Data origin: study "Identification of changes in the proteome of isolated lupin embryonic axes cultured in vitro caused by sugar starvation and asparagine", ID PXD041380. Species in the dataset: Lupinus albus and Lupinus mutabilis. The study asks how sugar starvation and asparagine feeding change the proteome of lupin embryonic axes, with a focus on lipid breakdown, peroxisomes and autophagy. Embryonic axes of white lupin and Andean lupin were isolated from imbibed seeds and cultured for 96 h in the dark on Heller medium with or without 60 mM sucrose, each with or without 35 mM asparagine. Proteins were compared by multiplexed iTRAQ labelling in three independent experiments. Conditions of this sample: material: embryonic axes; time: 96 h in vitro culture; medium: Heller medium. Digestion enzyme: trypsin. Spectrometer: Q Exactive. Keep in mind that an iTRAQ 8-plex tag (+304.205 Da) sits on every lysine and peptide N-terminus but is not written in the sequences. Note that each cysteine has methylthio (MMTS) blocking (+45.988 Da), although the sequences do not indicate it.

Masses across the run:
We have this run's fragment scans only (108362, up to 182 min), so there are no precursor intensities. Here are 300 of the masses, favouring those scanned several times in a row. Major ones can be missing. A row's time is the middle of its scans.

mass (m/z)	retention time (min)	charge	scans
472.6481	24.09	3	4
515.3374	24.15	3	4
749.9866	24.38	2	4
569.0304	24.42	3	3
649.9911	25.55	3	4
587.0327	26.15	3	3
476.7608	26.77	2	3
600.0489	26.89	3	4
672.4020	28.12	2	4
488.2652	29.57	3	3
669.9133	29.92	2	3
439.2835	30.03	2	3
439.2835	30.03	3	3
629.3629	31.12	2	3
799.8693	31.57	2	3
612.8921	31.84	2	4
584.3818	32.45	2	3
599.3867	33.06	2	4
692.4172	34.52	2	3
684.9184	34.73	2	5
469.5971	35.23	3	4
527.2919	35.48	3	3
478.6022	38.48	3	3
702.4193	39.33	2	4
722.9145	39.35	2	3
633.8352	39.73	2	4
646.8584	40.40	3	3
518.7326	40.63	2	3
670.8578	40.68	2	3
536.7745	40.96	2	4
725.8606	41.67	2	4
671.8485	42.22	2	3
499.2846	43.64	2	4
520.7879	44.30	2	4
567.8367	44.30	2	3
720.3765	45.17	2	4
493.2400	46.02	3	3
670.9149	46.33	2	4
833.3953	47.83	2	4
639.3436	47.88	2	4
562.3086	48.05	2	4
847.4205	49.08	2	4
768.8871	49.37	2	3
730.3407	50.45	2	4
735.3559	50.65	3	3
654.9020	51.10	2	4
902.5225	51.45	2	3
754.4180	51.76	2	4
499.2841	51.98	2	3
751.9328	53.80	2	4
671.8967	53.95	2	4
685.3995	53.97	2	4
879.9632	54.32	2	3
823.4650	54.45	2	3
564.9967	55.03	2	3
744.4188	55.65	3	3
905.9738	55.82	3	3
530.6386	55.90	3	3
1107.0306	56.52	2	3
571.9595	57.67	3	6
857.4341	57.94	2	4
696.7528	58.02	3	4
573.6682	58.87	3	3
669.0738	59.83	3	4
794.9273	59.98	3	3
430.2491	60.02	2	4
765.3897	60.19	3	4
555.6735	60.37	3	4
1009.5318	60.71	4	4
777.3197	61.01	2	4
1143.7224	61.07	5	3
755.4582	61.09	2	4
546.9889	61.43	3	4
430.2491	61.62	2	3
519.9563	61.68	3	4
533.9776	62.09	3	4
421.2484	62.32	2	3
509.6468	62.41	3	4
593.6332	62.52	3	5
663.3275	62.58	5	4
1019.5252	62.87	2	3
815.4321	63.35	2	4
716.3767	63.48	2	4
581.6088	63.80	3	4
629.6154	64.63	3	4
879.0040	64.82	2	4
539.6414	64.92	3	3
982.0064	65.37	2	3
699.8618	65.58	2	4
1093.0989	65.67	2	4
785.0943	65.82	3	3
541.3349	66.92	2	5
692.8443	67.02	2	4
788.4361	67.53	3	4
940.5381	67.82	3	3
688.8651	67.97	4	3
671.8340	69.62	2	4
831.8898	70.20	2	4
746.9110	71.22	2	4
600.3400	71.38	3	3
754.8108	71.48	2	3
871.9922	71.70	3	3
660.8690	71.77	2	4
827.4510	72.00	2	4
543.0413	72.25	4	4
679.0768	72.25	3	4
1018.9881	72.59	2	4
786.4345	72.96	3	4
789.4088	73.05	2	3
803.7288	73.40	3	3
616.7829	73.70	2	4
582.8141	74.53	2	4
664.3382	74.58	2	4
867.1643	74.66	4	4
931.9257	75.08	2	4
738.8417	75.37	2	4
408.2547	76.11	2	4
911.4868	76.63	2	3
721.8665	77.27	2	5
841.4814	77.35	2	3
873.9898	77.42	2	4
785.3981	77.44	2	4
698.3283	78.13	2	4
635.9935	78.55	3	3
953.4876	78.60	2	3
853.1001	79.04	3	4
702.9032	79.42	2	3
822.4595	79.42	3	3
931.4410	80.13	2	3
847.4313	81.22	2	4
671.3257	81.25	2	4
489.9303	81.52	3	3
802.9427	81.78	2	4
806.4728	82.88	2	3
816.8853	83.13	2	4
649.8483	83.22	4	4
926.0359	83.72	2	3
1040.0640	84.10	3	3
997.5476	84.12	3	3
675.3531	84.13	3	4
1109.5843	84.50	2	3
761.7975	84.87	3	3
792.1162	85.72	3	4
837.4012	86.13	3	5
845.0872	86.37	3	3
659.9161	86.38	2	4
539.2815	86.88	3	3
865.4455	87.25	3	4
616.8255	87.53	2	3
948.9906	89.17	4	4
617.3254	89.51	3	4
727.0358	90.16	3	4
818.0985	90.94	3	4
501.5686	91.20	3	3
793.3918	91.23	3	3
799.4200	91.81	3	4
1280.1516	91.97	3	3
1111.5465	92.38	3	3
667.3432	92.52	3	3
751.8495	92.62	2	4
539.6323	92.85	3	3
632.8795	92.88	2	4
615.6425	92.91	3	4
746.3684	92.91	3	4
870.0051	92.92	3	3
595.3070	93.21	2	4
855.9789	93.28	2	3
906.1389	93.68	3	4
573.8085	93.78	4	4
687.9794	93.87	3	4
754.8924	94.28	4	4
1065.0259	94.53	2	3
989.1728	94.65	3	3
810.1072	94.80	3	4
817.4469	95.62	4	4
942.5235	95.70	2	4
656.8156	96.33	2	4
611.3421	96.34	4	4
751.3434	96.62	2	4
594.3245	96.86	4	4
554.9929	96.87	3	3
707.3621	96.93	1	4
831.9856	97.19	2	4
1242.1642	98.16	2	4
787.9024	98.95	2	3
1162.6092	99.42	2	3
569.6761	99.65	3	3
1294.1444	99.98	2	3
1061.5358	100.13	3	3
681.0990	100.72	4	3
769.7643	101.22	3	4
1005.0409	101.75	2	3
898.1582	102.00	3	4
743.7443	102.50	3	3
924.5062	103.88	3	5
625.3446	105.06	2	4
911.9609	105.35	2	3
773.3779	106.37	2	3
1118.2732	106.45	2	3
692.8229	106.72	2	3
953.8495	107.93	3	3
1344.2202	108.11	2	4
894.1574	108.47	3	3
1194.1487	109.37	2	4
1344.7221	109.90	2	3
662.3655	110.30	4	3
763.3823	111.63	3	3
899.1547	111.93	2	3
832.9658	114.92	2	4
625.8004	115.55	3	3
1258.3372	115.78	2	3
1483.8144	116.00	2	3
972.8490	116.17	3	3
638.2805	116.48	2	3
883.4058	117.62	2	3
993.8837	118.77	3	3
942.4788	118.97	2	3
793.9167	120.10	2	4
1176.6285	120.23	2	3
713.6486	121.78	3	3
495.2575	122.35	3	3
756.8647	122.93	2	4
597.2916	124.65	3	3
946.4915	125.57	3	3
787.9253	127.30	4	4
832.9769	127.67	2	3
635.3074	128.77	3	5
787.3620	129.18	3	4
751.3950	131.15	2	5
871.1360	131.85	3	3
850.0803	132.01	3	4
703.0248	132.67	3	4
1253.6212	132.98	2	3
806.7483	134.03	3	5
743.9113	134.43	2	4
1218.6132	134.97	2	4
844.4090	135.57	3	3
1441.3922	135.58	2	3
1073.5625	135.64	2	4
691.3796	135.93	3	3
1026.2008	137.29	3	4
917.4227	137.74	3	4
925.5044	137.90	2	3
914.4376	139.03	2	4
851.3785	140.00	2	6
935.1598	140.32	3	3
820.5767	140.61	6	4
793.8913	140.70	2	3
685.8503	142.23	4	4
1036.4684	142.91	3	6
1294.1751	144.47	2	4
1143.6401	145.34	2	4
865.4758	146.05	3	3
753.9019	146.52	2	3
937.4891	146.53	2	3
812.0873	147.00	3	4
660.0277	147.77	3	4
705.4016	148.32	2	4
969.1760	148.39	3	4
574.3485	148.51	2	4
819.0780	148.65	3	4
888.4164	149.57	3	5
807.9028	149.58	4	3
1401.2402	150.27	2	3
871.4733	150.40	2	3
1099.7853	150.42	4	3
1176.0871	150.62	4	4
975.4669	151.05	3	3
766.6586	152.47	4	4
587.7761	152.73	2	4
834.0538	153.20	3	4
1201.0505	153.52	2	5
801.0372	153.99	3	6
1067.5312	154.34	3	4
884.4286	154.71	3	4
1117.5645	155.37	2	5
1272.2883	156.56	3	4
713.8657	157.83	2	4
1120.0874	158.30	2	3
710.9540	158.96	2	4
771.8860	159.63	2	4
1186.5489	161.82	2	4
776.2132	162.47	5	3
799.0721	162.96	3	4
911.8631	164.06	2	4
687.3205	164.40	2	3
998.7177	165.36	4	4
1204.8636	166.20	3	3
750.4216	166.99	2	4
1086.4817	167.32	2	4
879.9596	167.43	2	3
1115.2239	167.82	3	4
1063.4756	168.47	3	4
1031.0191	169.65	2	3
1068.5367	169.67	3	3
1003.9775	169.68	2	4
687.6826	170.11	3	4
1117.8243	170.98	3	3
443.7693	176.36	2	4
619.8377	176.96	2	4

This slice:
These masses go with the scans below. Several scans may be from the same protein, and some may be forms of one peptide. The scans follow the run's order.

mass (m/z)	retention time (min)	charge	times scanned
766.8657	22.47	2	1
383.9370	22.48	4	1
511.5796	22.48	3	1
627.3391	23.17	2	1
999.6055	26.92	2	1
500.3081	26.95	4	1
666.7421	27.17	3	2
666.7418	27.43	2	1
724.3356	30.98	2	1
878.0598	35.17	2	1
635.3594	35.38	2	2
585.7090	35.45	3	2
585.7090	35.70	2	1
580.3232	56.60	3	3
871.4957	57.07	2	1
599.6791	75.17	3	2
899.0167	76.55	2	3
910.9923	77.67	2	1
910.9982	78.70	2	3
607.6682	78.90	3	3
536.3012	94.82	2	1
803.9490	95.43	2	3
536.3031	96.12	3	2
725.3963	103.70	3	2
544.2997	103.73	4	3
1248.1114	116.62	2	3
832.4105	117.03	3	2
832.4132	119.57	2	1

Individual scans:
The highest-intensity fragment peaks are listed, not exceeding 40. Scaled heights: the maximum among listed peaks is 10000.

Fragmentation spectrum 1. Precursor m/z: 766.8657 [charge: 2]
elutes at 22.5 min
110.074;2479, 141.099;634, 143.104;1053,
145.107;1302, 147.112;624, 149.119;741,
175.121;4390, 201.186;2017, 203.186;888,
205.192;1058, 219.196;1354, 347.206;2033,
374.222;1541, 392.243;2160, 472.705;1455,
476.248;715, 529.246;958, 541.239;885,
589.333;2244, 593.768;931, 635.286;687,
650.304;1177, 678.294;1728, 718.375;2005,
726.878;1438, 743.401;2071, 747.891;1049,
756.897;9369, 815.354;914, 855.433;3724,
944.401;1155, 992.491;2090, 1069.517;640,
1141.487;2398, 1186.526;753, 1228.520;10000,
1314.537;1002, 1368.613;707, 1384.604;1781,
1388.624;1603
Peak identities: y1 +R (175.121), y3 +TA (347.206), y4 +E (476.248), y5 +L (589.333), y6 +E (718.375), y7 +H (855.433), y8 +H (992.491), y9 +C (1141.487), b1 +S (392.243), b2 +C (541.239), b3 +H (678.294), b4 +H (815.354), b5 +E (944.401), b5^2+ (472.705), b6^2+ +L (529.246), b7 +E (1186.526), b7^2+ (593.768), b8-18^2+ (635.286), a3 (650.304), imm. H (110.074)
Sequences that fit:
- SCHHELETAR (99%)

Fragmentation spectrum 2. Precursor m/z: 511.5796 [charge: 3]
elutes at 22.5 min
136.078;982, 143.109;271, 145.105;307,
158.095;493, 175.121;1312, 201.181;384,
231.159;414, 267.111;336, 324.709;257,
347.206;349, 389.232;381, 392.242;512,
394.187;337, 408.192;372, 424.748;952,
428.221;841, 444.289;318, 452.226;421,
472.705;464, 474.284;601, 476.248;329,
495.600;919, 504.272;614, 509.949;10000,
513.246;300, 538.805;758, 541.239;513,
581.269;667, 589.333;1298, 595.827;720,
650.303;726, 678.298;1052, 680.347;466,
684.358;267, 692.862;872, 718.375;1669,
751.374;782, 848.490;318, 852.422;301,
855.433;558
The same neutral mass as scan 1, at another charge and at about the same time. Recurring here: scan 1's b3, b5^2+, y1, y3, y4, y5, y6 and y7.
Peak identities: y1 +R (175.121), y3 +TA (347.206), y4 +E (476.248), y5 +L (589.333), y6 +E (718.375), y7 +H (855.433), y7^2+ (428.221), b1 +S (392.242), b2 +C (541.239), b3 +H (678.298), b5^2+ +HE (472.705), y1-17 (158.095), a2 (513.246), a3 (650.303)
Sequences that fit:
- SCHHELETAR (99%)

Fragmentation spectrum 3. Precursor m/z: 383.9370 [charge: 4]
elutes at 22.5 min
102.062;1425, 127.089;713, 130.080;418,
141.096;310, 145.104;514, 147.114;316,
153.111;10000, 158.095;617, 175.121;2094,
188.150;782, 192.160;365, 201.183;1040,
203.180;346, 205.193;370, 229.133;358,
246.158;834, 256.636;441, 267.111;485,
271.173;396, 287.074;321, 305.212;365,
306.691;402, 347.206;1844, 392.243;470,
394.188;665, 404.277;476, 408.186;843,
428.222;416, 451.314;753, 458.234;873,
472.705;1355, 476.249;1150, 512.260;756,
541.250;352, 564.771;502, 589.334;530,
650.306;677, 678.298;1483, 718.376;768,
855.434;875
Same neutral mass as scan 2, in a different charge state and at about the same time. Shared peaks include that scan's b5^2+, y1, y3, y4, y5, y6, y7 and y7^2+.
Peak identities: y1 +R (175.121), y2 +A (246.158), y3 +T (347.206), y4 +E (476.249), y5 +L (589.334), y6 +E (718.376), y7 +H (855.434), y7^2+ (428.222), b1 +S (392.243), b2 +C (541.250), b3 +H (678.298), b4^2+ +H (408.186), b5^2+ +E (472.705), y1-17 (158.095), y2-17 (229.133), y4-18 (458.234), a3 (650.306), internal-HE (267.111), cleaved tag (305.212)
Sequences that fit:
- SCHHELETAR (99%)

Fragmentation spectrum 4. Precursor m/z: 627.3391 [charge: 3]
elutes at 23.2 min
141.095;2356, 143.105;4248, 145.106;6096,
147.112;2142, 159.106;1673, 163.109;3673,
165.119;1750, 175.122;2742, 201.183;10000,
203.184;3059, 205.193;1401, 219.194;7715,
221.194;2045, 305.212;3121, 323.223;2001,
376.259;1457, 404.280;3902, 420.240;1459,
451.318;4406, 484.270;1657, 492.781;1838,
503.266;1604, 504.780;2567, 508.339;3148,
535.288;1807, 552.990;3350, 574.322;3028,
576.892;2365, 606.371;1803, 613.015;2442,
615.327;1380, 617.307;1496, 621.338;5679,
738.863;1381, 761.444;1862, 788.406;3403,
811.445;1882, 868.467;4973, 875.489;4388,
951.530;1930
Peak identities: y1 +K (451.318), y2 +G (508.339), y5 +STD (811.445), y6 +G (868.467), y7^2+ +H (503.266), y9^2+ +NN (617.307), y12^2+ +SVG (738.863), b1 +V (404.280), b5 (761.444), b6 +N (875.489), b8^2+ +HG (535.288), parent-18^3+ (621.338), cleaved tag (305.212)
Sequences that fit:
- VSVGNNHGSTDGK (99%)

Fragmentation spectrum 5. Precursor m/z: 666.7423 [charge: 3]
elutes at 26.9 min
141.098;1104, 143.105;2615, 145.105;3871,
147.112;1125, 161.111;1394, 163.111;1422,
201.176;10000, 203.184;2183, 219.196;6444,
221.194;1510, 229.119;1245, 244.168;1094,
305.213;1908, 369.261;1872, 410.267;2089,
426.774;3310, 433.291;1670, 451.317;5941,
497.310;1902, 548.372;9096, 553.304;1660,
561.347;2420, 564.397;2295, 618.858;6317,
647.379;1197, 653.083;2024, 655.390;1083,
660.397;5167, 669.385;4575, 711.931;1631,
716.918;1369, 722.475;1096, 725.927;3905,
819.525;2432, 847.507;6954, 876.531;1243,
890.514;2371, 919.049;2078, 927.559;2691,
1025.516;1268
Peak identities: y1 +K (451.317), y2 +P (548.372), b1^2+ +K (369.261), b2^2+ +Q (433.291), b4^2+ +QQ (561.347), b6^2+ +ES (669.385), b7^2+ +L (725.927), b7-18^2+ (716.918), cleaved tag (305.213)
Sequences that fit:
- KQQQESLPK (99%)

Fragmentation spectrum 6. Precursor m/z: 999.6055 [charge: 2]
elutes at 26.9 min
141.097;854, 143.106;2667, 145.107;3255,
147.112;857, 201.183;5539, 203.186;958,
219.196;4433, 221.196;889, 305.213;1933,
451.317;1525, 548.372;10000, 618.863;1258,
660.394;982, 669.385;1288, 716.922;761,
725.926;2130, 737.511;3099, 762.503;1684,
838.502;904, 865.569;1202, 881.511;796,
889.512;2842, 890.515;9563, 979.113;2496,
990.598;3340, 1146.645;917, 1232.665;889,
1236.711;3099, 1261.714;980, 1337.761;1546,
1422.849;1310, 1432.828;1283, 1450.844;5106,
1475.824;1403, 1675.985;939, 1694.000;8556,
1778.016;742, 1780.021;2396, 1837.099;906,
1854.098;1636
The same neutral mass as scan 5, in a different charge state and at about the same time. The peaks in common include scan 5's b6^2+, b7^2+, y1 and y2.
Peak identities: y1 +K (451.317), y2 +P (548.372), y8 (1261.714), b1 +K (737.511), b2 +Q (865.569), b6 (1337.761), b6^2+ (669.385), b7 +L (1450.844), b7^2+ (725.926), b7-18 (1432.828), b7-18^2+ (716.922), a7 (1422.849), parent-18^2+ (990.598), cleaved tag (305.213)
Sequences that fit:
- KQQQESLPK (99%)

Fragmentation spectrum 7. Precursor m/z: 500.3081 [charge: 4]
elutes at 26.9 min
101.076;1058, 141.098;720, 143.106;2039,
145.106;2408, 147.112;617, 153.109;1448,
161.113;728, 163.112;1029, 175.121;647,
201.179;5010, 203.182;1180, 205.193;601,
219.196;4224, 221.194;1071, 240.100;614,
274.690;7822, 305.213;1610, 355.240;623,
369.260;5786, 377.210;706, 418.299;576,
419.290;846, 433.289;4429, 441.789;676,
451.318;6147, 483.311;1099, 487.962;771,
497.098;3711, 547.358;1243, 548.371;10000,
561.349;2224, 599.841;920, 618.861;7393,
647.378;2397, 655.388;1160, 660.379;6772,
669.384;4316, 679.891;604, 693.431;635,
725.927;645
Same neutral mass as scan 5, in a different charge state and at about the same time. The peaks in common include scan 5's b1^2+, b2^2+, b4^2+, b6^2+, b7^2+, y1 and y2.
Peak identities: y1 +K (451.318), y2 +P (548.371), y2^2+ (274.690), b1^2+ +K (369.260), b2^2+ +Q (433.289), b4^2+ +QQ (561.349), b6^2+ +ES (669.384), b7^2+ +L (725.927), b6-18^2+ (660.379), cleaved tag (305.213)
Sequences that fit:
- KQQQESLPK (99%)

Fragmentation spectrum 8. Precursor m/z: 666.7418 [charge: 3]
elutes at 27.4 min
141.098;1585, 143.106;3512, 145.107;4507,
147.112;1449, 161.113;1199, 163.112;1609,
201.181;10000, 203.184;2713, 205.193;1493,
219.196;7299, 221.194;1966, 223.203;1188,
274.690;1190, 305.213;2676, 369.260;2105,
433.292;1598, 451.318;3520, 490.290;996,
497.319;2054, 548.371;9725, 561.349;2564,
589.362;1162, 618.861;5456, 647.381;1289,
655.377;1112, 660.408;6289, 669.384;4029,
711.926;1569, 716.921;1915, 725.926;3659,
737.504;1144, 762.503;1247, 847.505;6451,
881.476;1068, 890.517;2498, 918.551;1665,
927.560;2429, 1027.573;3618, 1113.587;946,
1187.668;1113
The same neutral mass as scan 7, in a different charge state and at about the same time. Recurring here: that scan's b1^2+, b2^2+, b4^2+, b6^2+, b7^2+, y1, y2 and y2^2+.
Peak identities: y1 +K (451.318), y2 +P (548.371), y2^2+ (274.690), b1 +K (737.504), b1^2+ (369.260), b2^2+ +Q (433.292), b3^2+ +Q (497.319), b4^2+ +Q (561.349), b6^2+ +ES (669.384), b7^2+ +L (725.926), b7-18^2+ (716.921), cleaved tag (305.213)
Sequences that fit:
- KQQQESLPK (99%)

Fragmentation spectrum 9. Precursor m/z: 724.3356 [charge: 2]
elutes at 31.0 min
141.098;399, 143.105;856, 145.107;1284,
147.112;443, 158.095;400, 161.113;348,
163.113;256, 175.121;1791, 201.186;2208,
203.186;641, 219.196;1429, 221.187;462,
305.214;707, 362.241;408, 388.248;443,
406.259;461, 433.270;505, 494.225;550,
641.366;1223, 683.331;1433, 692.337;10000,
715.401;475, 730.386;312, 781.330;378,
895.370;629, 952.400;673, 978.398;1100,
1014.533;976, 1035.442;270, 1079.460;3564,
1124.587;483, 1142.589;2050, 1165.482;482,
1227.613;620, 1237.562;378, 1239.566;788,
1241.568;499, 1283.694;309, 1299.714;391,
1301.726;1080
Peak identities: y1 +R (175.121), y4 +CVA (494.225), y7 +ASE (781.330), y8 +N (895.370), b1 +T (406.259), y1-17 (158.095), parent-64^2+ (692.337), cleaved tag (305.214)
Sequences that fit:
- TM[+15.9949]NASECVAR (90%)

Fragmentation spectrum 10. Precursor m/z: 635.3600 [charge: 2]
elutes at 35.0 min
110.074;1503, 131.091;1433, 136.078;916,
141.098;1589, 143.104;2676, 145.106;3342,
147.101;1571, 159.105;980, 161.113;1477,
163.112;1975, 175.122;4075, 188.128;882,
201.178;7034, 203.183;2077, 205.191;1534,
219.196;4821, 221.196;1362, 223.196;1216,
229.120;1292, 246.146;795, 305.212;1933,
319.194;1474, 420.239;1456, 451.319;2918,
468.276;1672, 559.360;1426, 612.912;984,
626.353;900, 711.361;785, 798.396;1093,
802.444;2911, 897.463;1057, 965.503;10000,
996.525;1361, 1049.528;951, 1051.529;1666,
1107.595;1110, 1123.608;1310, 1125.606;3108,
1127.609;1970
Peak identities: y1 +R (175.122), y5 (559.360), y7 +NE (802.444), b1 +Y (468.276), b3 +NE (711.361), b4 +S (798.396), b5 +V (897.463), b6 +V (996.525), parent-18^2+ (626.353), imm. Y (136.078), cleaved tag (305.212)
Sequences that fit:
- YNESVVVR (99%)

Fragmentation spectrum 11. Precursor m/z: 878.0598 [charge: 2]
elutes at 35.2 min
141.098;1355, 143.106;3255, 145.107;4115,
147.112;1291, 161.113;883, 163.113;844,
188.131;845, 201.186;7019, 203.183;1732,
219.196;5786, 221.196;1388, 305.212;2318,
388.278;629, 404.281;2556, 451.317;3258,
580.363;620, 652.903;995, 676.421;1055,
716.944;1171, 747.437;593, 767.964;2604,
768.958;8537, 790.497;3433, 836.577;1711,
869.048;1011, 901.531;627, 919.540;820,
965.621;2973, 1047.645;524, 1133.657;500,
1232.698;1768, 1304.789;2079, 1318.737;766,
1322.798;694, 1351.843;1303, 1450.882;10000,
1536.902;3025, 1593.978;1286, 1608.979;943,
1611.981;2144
Peak identities: y1 +K (451.317), y2 +E (580.363), y4 +PL (790.497), y5 +E (919.540), y6 +K (1351.843), y6^2+ (676.421), b1 +V (404.281), b2 +K (836.577), b3 +E (965.621), b6 +PLE (1304.789), b6^2+ (652.903), y5-18 (901.531), parent-18^2+ (869.048), cleaved tag (305.212)
Sequences that fit:
- VKEPLEK (98%)

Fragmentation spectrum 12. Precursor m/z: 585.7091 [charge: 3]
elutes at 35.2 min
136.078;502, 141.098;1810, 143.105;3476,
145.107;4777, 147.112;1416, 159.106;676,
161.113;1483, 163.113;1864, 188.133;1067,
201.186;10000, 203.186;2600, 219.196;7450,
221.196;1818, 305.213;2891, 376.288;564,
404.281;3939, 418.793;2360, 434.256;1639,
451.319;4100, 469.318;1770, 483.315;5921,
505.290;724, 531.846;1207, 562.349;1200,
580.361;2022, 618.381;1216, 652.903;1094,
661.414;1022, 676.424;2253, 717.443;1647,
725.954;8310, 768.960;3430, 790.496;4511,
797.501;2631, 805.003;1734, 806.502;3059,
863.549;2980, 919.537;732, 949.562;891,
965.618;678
The same neutral mass as scan 11, at another charge and at about the same time. Shared peaks include scan 11's b1, b3, b6^2+, y1, y2, y4, y5 and y6^2+.
Peak identities: y1 +K (451.319), y2 +E (580.361), y4 +PL (790.496), y5 +E (919.537), y6^2+ +K (676.424), b1 +V (404.281), b2^2+ +K (418.793), b3 +E (965.618), b3^2+ (483.315), b4^2+ +P (531.846), b6^2+ +LE (652.903), y2-18 (562.349), a1 (376.288), cleaved tag (305.213)
Sequences that fit:
- VKEPLEK (99%)

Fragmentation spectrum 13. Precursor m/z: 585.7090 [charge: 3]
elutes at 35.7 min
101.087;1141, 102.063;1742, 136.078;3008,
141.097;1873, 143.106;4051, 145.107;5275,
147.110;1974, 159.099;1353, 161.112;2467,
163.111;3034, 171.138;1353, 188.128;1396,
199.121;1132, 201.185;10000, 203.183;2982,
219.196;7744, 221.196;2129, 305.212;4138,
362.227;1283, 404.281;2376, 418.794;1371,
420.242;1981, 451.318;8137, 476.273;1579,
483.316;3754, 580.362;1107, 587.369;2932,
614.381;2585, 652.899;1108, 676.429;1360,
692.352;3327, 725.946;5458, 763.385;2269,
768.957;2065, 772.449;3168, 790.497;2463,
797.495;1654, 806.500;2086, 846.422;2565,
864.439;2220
Same neutral mass as scan 11, at another charge. The peaks in common include that scan's b1, b6^2+, y1, y2, y4 and y6^2+.
Peak identities: y1 +K (451.318), y2 +E (580.362), y4 +PL (790.497), y6^2+ +KE (676.429), b1 +V (404.281), b2^2+ +K (418.794), b3^2+ +E (483.316), b6^2+ +PLE (652.899), cleaved tag (305.212)
Sequences that fit:
- VKEPLEK (95%)

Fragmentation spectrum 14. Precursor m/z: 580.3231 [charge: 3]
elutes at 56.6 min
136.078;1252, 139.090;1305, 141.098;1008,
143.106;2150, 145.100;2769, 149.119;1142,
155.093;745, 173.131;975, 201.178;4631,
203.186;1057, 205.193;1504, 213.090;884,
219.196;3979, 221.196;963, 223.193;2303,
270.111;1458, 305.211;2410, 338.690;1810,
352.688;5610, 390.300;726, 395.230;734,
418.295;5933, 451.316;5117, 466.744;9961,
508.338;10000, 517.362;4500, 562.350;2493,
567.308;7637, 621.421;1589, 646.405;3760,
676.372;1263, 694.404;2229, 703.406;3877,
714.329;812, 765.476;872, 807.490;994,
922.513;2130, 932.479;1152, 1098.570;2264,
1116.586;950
Peak identities: y1 +K (451.316), y3 +NE (694.404), y4 +I (807.490), y5 +D (922.513), b2 +FD (567.308), b3^2+ +H (352.688), b5 +ID (932.479), b5^2+ (466.744), y2-18 (562.350), a3 (676.372), cleaved tag (305.211)
Sequences that fit:
- FDHIDINEK (99%)

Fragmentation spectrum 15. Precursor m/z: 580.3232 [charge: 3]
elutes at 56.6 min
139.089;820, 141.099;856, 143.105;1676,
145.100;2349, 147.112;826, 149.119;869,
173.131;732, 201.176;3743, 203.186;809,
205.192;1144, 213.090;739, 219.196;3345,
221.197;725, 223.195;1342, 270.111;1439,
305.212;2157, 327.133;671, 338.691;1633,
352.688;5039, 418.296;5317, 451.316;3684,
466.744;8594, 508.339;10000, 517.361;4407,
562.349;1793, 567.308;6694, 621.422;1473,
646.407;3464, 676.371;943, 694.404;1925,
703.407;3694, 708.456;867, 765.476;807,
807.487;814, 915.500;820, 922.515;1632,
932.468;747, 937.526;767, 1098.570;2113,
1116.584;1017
The same precursor as scan 14 and at about the same time. The peaks in common include scan 14's b2, b3^2+, b5^2+, y1, y3, y4 and y5.
Peak identities: y1 +K (451.316), y3 +NE (694.404), y4 +I (807.487), y5 +D (922.515), b2 +FD (567.308), b3^2+ +H (352.688), b5^2+ +ID (466.744), y2-18 (562.349), a3 (676.371), cleaved tag (305.212)
Sequences that fit:
- FDHIDINEK (99%)

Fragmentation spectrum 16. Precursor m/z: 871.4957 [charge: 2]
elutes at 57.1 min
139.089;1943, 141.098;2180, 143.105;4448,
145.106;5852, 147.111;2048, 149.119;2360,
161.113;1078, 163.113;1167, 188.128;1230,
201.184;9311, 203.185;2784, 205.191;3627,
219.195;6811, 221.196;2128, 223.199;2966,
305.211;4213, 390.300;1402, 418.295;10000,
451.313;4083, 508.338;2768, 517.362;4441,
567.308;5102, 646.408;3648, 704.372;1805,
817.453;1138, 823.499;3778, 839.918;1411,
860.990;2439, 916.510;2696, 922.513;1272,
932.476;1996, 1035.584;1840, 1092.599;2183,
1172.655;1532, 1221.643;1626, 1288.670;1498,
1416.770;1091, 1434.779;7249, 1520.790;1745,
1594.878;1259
Peak identities: y1 +K (451.313), y5 (922.513), y6 +I (1035.584), y7 +H (1172.655), b2 +FD (567.308), b3 +H (704.372), b4 +I (817.453), b5 +D (932.476), b8 +INE (1288.670), parent-18^2+ (860.990), cleaved tag (305.211)
Sequences that fit:
- FDHIDINEK at M+3 (90%)

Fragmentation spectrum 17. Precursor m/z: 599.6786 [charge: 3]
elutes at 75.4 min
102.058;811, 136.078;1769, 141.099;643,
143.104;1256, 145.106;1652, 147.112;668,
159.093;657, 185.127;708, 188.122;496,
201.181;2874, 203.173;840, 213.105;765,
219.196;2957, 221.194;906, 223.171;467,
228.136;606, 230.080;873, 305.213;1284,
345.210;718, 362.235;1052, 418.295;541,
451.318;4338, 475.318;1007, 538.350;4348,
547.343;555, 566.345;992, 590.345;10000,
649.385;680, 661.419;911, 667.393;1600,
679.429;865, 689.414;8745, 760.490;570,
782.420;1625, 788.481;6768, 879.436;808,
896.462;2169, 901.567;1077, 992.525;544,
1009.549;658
Peak identities: y1 +K (451.318), y2 +S (538.350), y3 +E (667.393), y4 +D (782.420), y5 +N (896.462), y6 +L (1009.549), b1 +G (362.235), b2 +I (475.318), b3 +D (590.345), b4 +V (689.414), b5 +V (788.481), b6 +L (901.567), y3-18 (649.385), y5-17 (879.436), y6-17 (992.525), a4 (661.419), a5 (760.490), internal-LN (228.136), cleaved tag (305.213)
Sequences that fit:
- GIDVVLNDESK (99%)

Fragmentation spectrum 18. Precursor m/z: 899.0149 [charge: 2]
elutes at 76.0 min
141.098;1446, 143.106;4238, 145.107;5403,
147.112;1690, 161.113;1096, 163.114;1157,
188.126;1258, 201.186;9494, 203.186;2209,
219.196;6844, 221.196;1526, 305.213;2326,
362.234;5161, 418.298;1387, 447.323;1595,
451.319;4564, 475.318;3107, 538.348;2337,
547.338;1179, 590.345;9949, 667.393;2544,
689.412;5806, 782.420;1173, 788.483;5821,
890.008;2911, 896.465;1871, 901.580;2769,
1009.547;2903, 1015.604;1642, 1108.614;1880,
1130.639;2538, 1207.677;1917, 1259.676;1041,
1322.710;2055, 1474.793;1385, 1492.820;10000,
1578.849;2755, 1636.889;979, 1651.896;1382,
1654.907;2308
Same neutral mass as scan 17, in a different charge state. Shared peaks include that scan's b4, b5, y1, y2, y3, y4, y5 and y6.
Peak identities: y1 +K (451.319), y2 +S (538.348), y3 +E (667.393), y4 +D (782.420), y5 +N (896.465), y6 +L (1009.547), y7 +V (1108.614), y8 +V (1207.677), y9 +D (1322.710), b1 +G (362.234), b2 +I (475.318), b3 +D (590.345), b4 +V (689.412), b5 +V (788.483), b7 +LN (1015.604), b8 +D (1130.639), b9 +E (1259.676), a2 (447.323), parent-18^2+ (890.008), cleaved tag (305.213)
Sequences that fit:
- GIDVVLNDESK (99%)

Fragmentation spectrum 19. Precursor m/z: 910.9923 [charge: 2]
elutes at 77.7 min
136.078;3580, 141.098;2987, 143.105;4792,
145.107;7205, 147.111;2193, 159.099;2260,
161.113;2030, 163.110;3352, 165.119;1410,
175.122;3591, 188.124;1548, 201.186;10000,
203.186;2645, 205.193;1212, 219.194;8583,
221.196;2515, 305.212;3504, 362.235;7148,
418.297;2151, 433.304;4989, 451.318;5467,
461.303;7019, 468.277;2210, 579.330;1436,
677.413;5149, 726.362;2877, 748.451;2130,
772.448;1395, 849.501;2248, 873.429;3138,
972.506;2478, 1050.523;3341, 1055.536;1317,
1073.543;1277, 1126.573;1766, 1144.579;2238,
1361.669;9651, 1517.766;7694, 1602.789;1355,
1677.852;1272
Peak identities: y1 +K (451.318), y3 +PE (677.413), y4 +A (748.451), y5 +T (849.501), b1 +Y (468.277), b3 +EE (726.362), b4 +F (873.429), b5 +V (972.506), b6 +T (1073.543), b7 +A (1144.579), b6-18 (1055.536), b7-18 (1126.573), imm. Y (136.078), cleaved tag (305.212)
Sequences that fit:
- YEEFVTAPEK (90%)

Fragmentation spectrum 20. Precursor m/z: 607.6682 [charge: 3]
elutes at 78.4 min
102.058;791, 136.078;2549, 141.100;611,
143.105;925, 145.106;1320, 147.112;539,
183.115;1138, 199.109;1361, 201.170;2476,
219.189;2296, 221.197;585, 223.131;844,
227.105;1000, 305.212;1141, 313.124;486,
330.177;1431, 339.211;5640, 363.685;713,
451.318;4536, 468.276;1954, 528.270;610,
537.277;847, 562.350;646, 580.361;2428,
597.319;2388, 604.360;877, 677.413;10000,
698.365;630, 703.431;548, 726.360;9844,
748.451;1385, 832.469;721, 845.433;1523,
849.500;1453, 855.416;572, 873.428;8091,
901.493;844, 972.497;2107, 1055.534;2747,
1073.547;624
Same neutral mass as scan 19, at another charge. The peaks in common include scan 19's b3, b4, b5, b6, y1, y3, y4 and y5.
Peak identities: y1 +K (451.318), y2 +E (580.361), y3 +P (677.413), y3^2+ (339.211), y4 +A (748.451), y5 +T (849.500), b1 +Y (468.276), b2 +E (597.319), b3 +E (726.360), b4 +F (873.428), b5 +V (972.497), b6 +T (1073.547), y2-18 (562.350), y5-17 (832.469), b4-18 (855.416), b6-18 (1055.534), a3 (698.365), a4 (845.433), imm. Y (136.078), cleaved tag (305.212)
Sequences that fit:
- YEEFVTAPEK (99%)

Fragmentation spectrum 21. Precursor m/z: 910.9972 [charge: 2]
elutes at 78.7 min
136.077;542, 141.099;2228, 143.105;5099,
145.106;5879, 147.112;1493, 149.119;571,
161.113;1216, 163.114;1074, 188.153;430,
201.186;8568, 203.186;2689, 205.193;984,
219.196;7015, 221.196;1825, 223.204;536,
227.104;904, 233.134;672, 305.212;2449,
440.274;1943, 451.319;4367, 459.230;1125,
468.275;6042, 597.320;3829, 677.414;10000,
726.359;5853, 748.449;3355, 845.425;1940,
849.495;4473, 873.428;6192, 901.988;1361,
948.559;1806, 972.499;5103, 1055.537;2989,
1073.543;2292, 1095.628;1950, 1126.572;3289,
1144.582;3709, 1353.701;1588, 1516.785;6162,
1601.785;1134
Same neutral mass as scan 20, in a different charge state and at about the same time. Shared peaks include that scan's b3, b4, b5, b6, y1, y3, y4 and y5.
Peak identities: y1 +K (451.319), y3 +PE (677.414), y4 +A (748.449), y5 +T (849.495), y6 +V (948.559), y7 +F (1095.628), y9 +EE (1353.701), b1 +Y (468.275), b2 +E (597.320), b3 +E (726.359), b4 +F (873.428), b5 +V (972.499), b6 +T (1073.543), b7 +A (1144.582), b6-18 (1055.537), b7-18 (1126.572), a1 (440.274), parent-18^2+ (901.988), internal-PE (227.104), imm. Y (136.077), cleaved tag (305.212)
Sequences that fit:
- YEEFVTAPEK (99%)

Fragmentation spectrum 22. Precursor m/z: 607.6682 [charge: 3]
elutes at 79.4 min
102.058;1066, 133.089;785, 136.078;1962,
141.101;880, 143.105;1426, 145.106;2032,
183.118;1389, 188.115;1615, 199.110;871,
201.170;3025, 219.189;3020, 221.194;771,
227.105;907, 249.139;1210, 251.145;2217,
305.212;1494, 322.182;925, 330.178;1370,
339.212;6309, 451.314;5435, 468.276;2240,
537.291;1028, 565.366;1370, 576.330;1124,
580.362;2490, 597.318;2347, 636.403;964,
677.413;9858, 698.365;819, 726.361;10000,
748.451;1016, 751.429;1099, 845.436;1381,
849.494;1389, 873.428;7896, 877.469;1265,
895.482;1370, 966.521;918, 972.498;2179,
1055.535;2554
Same precursor as scan 20. The peaks in common include that scan's b4, b5, y1, y2, y3, y3^2+, y4 and y5.
Peak identities: y1 +K (451.314), y2 +E (580.362), y3 +P (677.413), y3^2+ (339.212), y4 +A (748.451), y5 +T (849.494), b1 +Y (468.276), b2 +E (597.318), b3 +E (726.361), b4 +F (873.428), b5 +V (972.498), b6-18 (1055.535), a3 (698.365), a4 (845.436), internal-PE (227.105), imm. Y (136.078), cleaved tag (305.212)
Sequences that fit:
- YEEFVTAPEK (99%)

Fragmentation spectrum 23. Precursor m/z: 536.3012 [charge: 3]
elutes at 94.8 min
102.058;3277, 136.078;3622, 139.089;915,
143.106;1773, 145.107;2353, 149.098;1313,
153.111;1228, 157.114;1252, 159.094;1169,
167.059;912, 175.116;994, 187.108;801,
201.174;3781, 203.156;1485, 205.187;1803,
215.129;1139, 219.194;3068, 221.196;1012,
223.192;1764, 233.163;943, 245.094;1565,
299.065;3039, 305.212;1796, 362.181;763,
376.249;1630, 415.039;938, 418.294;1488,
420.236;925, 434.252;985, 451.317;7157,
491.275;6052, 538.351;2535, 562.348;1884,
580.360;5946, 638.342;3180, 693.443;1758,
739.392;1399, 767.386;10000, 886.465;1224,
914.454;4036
Peak identities: y1 +K (451.317), y2 +E (580.360), y3 +L (693.443), b1 +A (376.249), b2 +D (491.275), b3 +F (638.342), b4 +E (767.386), b5 +F (914.454), y2-18 (562.348), a4 (739.392), a5 (886.465), cleaved tag (305.212)
Sequences that fit:
- ADFEFLEK (99%)

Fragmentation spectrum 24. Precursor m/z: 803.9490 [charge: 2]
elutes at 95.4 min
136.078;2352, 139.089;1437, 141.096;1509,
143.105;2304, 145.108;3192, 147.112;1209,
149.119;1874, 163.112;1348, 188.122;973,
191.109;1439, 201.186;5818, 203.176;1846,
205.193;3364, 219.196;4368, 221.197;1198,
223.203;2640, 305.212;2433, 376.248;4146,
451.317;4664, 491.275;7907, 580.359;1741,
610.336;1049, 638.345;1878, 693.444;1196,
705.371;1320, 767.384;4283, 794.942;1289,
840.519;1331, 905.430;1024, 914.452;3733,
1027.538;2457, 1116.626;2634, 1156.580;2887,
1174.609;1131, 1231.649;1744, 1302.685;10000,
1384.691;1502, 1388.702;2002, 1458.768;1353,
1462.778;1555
The same neutral mass as scan 23, at another charge. Recurring here: scan 23's b1, b2, b3, b4, b5, y1, y2 and y3.
Peak identities: y1 +K (451.317), y2 +E (580.359), y3 +L (693.444), y4 +F (840.519), y6 +FE (1116.626), y7 +D (1231.649), b1 +A (376.248), b2 +D (491.275), b3 +F (638.345), b4 +E (767.384), b5 +F (914.452), b6 +L (1027.538), b7 +E (1156.580), parent-18^2+ (794.942), cleaved tag (305.212)
Sequences that fit:
- ADFEFLEK (99%)

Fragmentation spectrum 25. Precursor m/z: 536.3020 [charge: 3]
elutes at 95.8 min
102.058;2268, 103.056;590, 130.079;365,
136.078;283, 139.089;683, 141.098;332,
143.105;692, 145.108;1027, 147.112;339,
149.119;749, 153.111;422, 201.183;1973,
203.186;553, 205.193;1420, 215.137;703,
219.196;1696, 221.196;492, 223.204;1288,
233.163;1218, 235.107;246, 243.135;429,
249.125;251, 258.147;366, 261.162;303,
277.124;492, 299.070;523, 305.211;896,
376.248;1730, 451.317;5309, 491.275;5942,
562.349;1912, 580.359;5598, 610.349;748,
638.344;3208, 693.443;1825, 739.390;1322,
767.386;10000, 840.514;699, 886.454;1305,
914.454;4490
The same neutral mass as scan 24, in a different charge state and at about the same time. Shared peaks include scan 24's b2, b3, b4, b5, y1, y2, y3 and y4.
Peak identities: y1 +K (451.317), y2 +E (580.359), y3 +L (693.443), y4 +F (840.514), b1 +A (376.248), b2 +D (491.275), b3 +F (638.344), b4 +E (767.386), b5 +F (914.454), y2-18 (562.349), a3 (610.349), a4 (739.390), a5 (886.454), internal-LE-28 (215.137), internal-LE (243.135), cleaved tag (305.211)
Sequences that fit:
- ADFEFLEK (99%)

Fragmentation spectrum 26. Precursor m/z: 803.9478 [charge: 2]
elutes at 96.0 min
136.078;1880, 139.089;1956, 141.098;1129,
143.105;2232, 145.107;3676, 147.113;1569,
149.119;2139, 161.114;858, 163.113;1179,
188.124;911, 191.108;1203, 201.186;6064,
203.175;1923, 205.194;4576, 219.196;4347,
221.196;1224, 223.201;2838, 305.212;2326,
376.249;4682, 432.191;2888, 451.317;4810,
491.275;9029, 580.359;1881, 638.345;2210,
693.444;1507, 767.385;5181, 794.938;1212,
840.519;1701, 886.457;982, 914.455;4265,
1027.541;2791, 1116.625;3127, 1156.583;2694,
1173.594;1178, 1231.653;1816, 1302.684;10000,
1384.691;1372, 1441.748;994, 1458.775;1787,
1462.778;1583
The same neutral mass as scan 23, in a different charge state. The peaks in common include that scan's b1, b2, b3, b4, b5, y1, y2 and y3.
Peak identities: y1 +K (451.317), y2 +E (580.359), y3 +L (693.444), y4 +F (840.519), y6 +FE (1116.625), y7 +D (1231.653), b1 +A (376.249), b2 +D (491.275), b3 +F (638.345), b4 +E (767.385), b5 +F (914.455), b6 +L (1027.541), b7 +E (1156.583), a5 (886.457), parent-18^2+ (794.938), cleaved tag (305.212)
Sequences that fit:
- ADFEFLEK (99%)

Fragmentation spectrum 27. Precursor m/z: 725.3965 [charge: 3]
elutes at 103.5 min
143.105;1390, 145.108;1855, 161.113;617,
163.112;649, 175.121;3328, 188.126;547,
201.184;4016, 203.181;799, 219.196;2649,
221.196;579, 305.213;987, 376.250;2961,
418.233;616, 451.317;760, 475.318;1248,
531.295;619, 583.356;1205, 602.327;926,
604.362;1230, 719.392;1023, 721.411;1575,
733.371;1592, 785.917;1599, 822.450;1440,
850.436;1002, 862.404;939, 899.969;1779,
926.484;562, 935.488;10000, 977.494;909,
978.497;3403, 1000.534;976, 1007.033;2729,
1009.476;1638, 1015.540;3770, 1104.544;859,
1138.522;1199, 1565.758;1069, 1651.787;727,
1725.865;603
Peak identities: y1 +R (175.121), y5 (602.327), y6 +M (733.371), y7 +E (862.404), y8 +F (1009.476), y9 +E (1138.522), y10^2+ +K (785.917), y11^2+ +E (850.436), y12^2+ +V (899.969), b1 +A (376.250), b2 +V (475.318), b3 +E (604.362), b5^2+ +KE (583.356), b7^2+ +FE (721.411), b9^2+ +MA (822.450), b12^2+ +LQD (1000.534), parent-18^3+ (719.392), cleaved tag (305.213)
Sequences that fit:
- AVEKEFEMALQDR (99%)

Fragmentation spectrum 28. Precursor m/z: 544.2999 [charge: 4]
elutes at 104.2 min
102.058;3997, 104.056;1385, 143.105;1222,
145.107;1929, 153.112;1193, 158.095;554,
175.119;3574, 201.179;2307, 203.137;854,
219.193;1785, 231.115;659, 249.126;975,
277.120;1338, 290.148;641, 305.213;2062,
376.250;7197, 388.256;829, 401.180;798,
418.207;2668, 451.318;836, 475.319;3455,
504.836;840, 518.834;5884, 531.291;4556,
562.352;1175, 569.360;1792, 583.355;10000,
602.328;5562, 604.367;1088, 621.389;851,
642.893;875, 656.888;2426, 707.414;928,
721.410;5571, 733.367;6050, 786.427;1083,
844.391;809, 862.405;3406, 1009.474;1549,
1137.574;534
Same neutral mass as scan 27, at another charge. Recurring here: that scan's b3, b5^2+, b7^2+, y1, y5, y6, y7 and y8.
Peak identities: y1 +R (175.119), y2 +D (290.148), y3 +Q (418.207), y4 +L (531.291), y5 +A (602.328), y6 +M (733.367), y7 +E (862.405), y8 +F (1009.474), b1 +A (376.250), b2 +V (475.319), b3 +E (604.367), b4^2+ +K (518.834), b5^2+ +E (583.355), b6^2+ +F (656.888), b7^2+ +E (721.410), y1-17 (158.095), y3-17 (401.180), y7-18 (844.391), internal-EF-28 (249.126), internal-EF (277.120), internal-EK (562.352), imm. M (104.056), cleaved tag (305.213)
Sequences that fit:
- AVEKEFEMALQDR (99%)

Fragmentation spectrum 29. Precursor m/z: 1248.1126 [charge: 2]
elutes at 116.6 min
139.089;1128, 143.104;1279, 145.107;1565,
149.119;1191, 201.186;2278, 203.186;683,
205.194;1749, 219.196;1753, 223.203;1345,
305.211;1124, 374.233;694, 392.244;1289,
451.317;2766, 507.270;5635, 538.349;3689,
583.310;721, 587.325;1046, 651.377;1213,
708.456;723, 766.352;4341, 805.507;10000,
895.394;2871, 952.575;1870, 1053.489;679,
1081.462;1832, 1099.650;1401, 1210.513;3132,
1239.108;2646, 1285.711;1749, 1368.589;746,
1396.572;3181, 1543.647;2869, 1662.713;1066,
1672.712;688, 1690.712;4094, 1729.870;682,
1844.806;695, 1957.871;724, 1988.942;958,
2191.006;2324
Peak identities: y1 +K (451.317), y2 +S (538.349), y4 +GI (708.456), y5 +P (805.507), y6 +F (952.575), y7 +F (1099.650), y9 +GE (1285.711), y12 +EWE (1729.870), y15 +GSD (1988.942), b1 +S (392.244), b2 +D (507.270), b5 +GSD (766.352), b6 +E (895.394), b7 +W (1081.462), b8 +E (1210.513), b10 +GE (1396.572), b11 +F (1543.647), b12 +F (1690.712), b15 +PGI (1957.871), b12-18 (1672.712), a10 (1368.589), a12 (1662.713), parent-18^2+ (1239.108), cleaved tag (305.211)
Sequences that fit:
- SDGSDEWEGEFFPGISK (99%)

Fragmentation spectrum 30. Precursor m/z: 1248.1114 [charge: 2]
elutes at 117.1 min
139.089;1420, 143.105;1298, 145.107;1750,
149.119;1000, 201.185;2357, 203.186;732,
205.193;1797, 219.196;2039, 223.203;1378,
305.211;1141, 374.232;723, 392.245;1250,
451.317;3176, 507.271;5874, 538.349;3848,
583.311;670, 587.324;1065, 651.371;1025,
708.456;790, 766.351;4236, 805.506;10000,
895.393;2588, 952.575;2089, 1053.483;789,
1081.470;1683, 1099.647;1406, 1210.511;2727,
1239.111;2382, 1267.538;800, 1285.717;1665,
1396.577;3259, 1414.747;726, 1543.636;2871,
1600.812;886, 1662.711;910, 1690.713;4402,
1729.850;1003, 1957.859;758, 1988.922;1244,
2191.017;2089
The same precursor as scan 29. Recurring here: that scan's b15, y1, y2, y4, y5, y6, y7 and y9.
Peak identities: y1 +K (451.317), y2 +S (538.349), y4 +GI (708.456), y5 +P (805.506), y6 +F (952.575), y7 +F (1099.647), y9 +GE (1285.717), y10 +E (1414.747), y11 +W (1600.812), b1 +S (392.245), b2 +D (507.271), b5 +GSD (766.351), b6 +E (895.393), b7 +W (1081.470), b8 +E (1210.511), b9 +G (1267.538), b10 +E (1396.577), b11 +F (1543.636), b12 +F (1690.713), b15 +PGI (1957.859), a7 (1053.483), a12 (1662.711), parent-18^2+ (1239.111), cleaved tag (305.211)
Sequences that fit:
- SDGSDEWEGEFFPGISK (99%)

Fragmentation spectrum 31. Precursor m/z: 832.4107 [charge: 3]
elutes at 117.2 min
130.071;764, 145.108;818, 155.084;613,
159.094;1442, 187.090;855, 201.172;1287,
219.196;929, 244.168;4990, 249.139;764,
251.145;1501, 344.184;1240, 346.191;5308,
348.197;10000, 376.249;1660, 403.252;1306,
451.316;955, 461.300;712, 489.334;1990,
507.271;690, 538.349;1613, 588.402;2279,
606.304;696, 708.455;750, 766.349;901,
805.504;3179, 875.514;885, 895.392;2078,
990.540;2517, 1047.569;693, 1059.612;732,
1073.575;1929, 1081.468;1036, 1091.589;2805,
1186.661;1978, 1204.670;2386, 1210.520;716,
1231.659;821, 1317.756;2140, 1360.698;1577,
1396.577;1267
The same neutral mass as scan 29, at another charge. The peaks in common include that scan's b6, b7, b8, b10, y1, y2, y4 and y5.
Peak identities: y1 +K (451.316), y2 +S (538.349), y4 +GI (708.455), y5 +P (805.504), y5^2+ (403.252), b2 +SD (507.271), b5 +GSD (766.349), b6 +E (895.392), b7 +W (1081.468), b8 +E (1210.520), b10 +GE (1396.577)
Sequences that fit:
- SDGSDEWEGEFFPGISK (99%)

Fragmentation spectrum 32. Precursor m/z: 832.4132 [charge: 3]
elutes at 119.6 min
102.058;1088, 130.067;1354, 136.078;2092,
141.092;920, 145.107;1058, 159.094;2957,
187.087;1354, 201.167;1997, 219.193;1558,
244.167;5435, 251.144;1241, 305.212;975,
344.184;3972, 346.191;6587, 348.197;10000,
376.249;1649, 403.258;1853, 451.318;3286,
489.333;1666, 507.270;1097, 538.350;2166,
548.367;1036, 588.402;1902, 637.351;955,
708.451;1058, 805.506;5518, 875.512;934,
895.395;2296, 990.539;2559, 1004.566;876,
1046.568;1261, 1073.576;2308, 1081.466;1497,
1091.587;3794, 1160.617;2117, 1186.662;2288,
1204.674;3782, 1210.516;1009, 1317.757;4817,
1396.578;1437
The same neutral mass as scan 29, at another charge, but 3 min later. The peaks in common include that scan's b6, b7, b8, b10, y1, y2, y4 and y5.
Peak identities: y1 +K (451.318), y2 +S (538.350), y4 +GI (708.451), y5 +P (805.506), y5^2+ (403.258), b2 +SD (507.270), b6 (895.395), b7 +W (1081.466), b8 +E (1210.516), b10 +GE (1396.578), imm. W (159.094), cleaved tag (305.212)
Sequences that fit:
- SDGSDEWEGEFFPGISK (99%)

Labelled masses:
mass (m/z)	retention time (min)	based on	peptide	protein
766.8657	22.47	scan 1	SCHHELETAR	Xylose isomerase (A0A6A5P624)
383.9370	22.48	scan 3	SCHHELETAR	Xylose isomerase (A0A6A5P624)
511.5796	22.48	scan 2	SCHHELETAR	Xylose isomerase (A0A6A5P624)
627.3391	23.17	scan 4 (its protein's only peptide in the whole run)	VSVGNNHGSTDGK	DUF1421 domain-containing protein (A0A6A4QGJ9) (rests on one peptide)
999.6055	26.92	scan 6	KQQQESLPK	a variant or close relative of Putative Heat shock protein 70 family (A0A6A5NEH6)
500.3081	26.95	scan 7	KQQQESLPK	a variant or close relative of Putative Heat shock protein 70 family (A0A6A5NEH6)
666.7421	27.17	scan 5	KQQQESLPK	a variant or close relative of Putative Heat shock protein 70 family (A0A6A5NEH6)
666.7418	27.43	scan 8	KQQQESLPK	a variant or close relative of Putative Heat shock protein 70 family (A0A6A5NEH6)
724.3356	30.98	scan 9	TM[+15.9949]NASECVAR	Putative Heat shock protein 70 family (A0A6A5NEH6)
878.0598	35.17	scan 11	VKEPLEK	Putative Heat shock protein 70 family (A0A6A5NEH6)
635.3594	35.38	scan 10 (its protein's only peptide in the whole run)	YNESVVVR	Sulfite reductase [ferredoxin], chloroplastic (A0A6A4R2J3) (rests on one peptide)
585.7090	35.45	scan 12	VKEPLEK	Putative Heat shock protein 70 family (A0A6A5NEH6)
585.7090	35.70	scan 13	VKEPLEK	Putative Heat shock protein 70 family (A0A6A5NEH6)
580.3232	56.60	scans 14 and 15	FDHIDINEK	a variant or close relative of Putative Heat shock protein 70 family (A0A6A5NEH6)
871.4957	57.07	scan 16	FDHIDINEK at M+3	a variant or close relative of Putative Heat shock protein 70 family (A0A6A5NEH6)
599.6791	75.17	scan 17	GIDVVLNDESK	Putative Heat shock protein 70 family (A0A6A5NEH6)
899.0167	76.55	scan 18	GIDVVLNDESK	Putative Heat shock protein 70 family (A0A6A5NEH6)
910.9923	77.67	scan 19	YEEFVTAPEK	a variant or close relative of Putative Heat shock protein 70 family (A0A6A5NEH6)
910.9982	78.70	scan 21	YEEFVTAPEK	a variant or close relative of Putative Heat shock protein 70 family (A0A6A5NEH6)
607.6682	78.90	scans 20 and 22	YEEFVTAPEK	a variant or close relative of Putative Heat shock protein 70 family (A0A6A5NEH6)
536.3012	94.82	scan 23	ADFEFLEK	Xylose isomerase (A0A6A5P624)
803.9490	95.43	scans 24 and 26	ADFEFLEK	Xylose isomerase (A0A6A5P624)
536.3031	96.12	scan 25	ADFEFLEK	Xylose isomerase (A0A6A5P624)
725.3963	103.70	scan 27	AVEKEFEMALQDR	Putative Heat shock protein 70 family (A0A6A5NEH6)
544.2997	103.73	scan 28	AVEKEFEMALQDR	Putative Heat shock protein 70 family (A0A6A5NEH6)
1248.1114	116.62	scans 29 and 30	SDGSDEWEGEFFPGISK	a variant or close relative of Xylose isomerase (A0A6A5P624)
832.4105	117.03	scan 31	SDGSDEWEGEFFPGISK	a variant or close relative of Xylose isomerase (A0A6A5P624)
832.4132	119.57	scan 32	SDGSDEWEGEFFPGISK	a variant or close relative of Xylose isomerase (A0A6A5P624)

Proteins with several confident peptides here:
- Scans 1, 2, 3, 23, 24, 25, 26, 29, 30, 31 and 32: 3 peptides of Xylose isomerase (Lalb_Chr11g0072331, A0A6A5P624, Lupinus albus) or of its close relatives.
- Scans 5, 6, 7, 8, 9, 11, 12, 13, 14, 15, 16, 17, 18, 19, 20, 21, 22, 27 and 28: 7 peptides of Putative Heat shock protein 70 family (Lalb_Chr22g0351271, A0A6A5NEH6, Lupinus albus) or of its close relatives.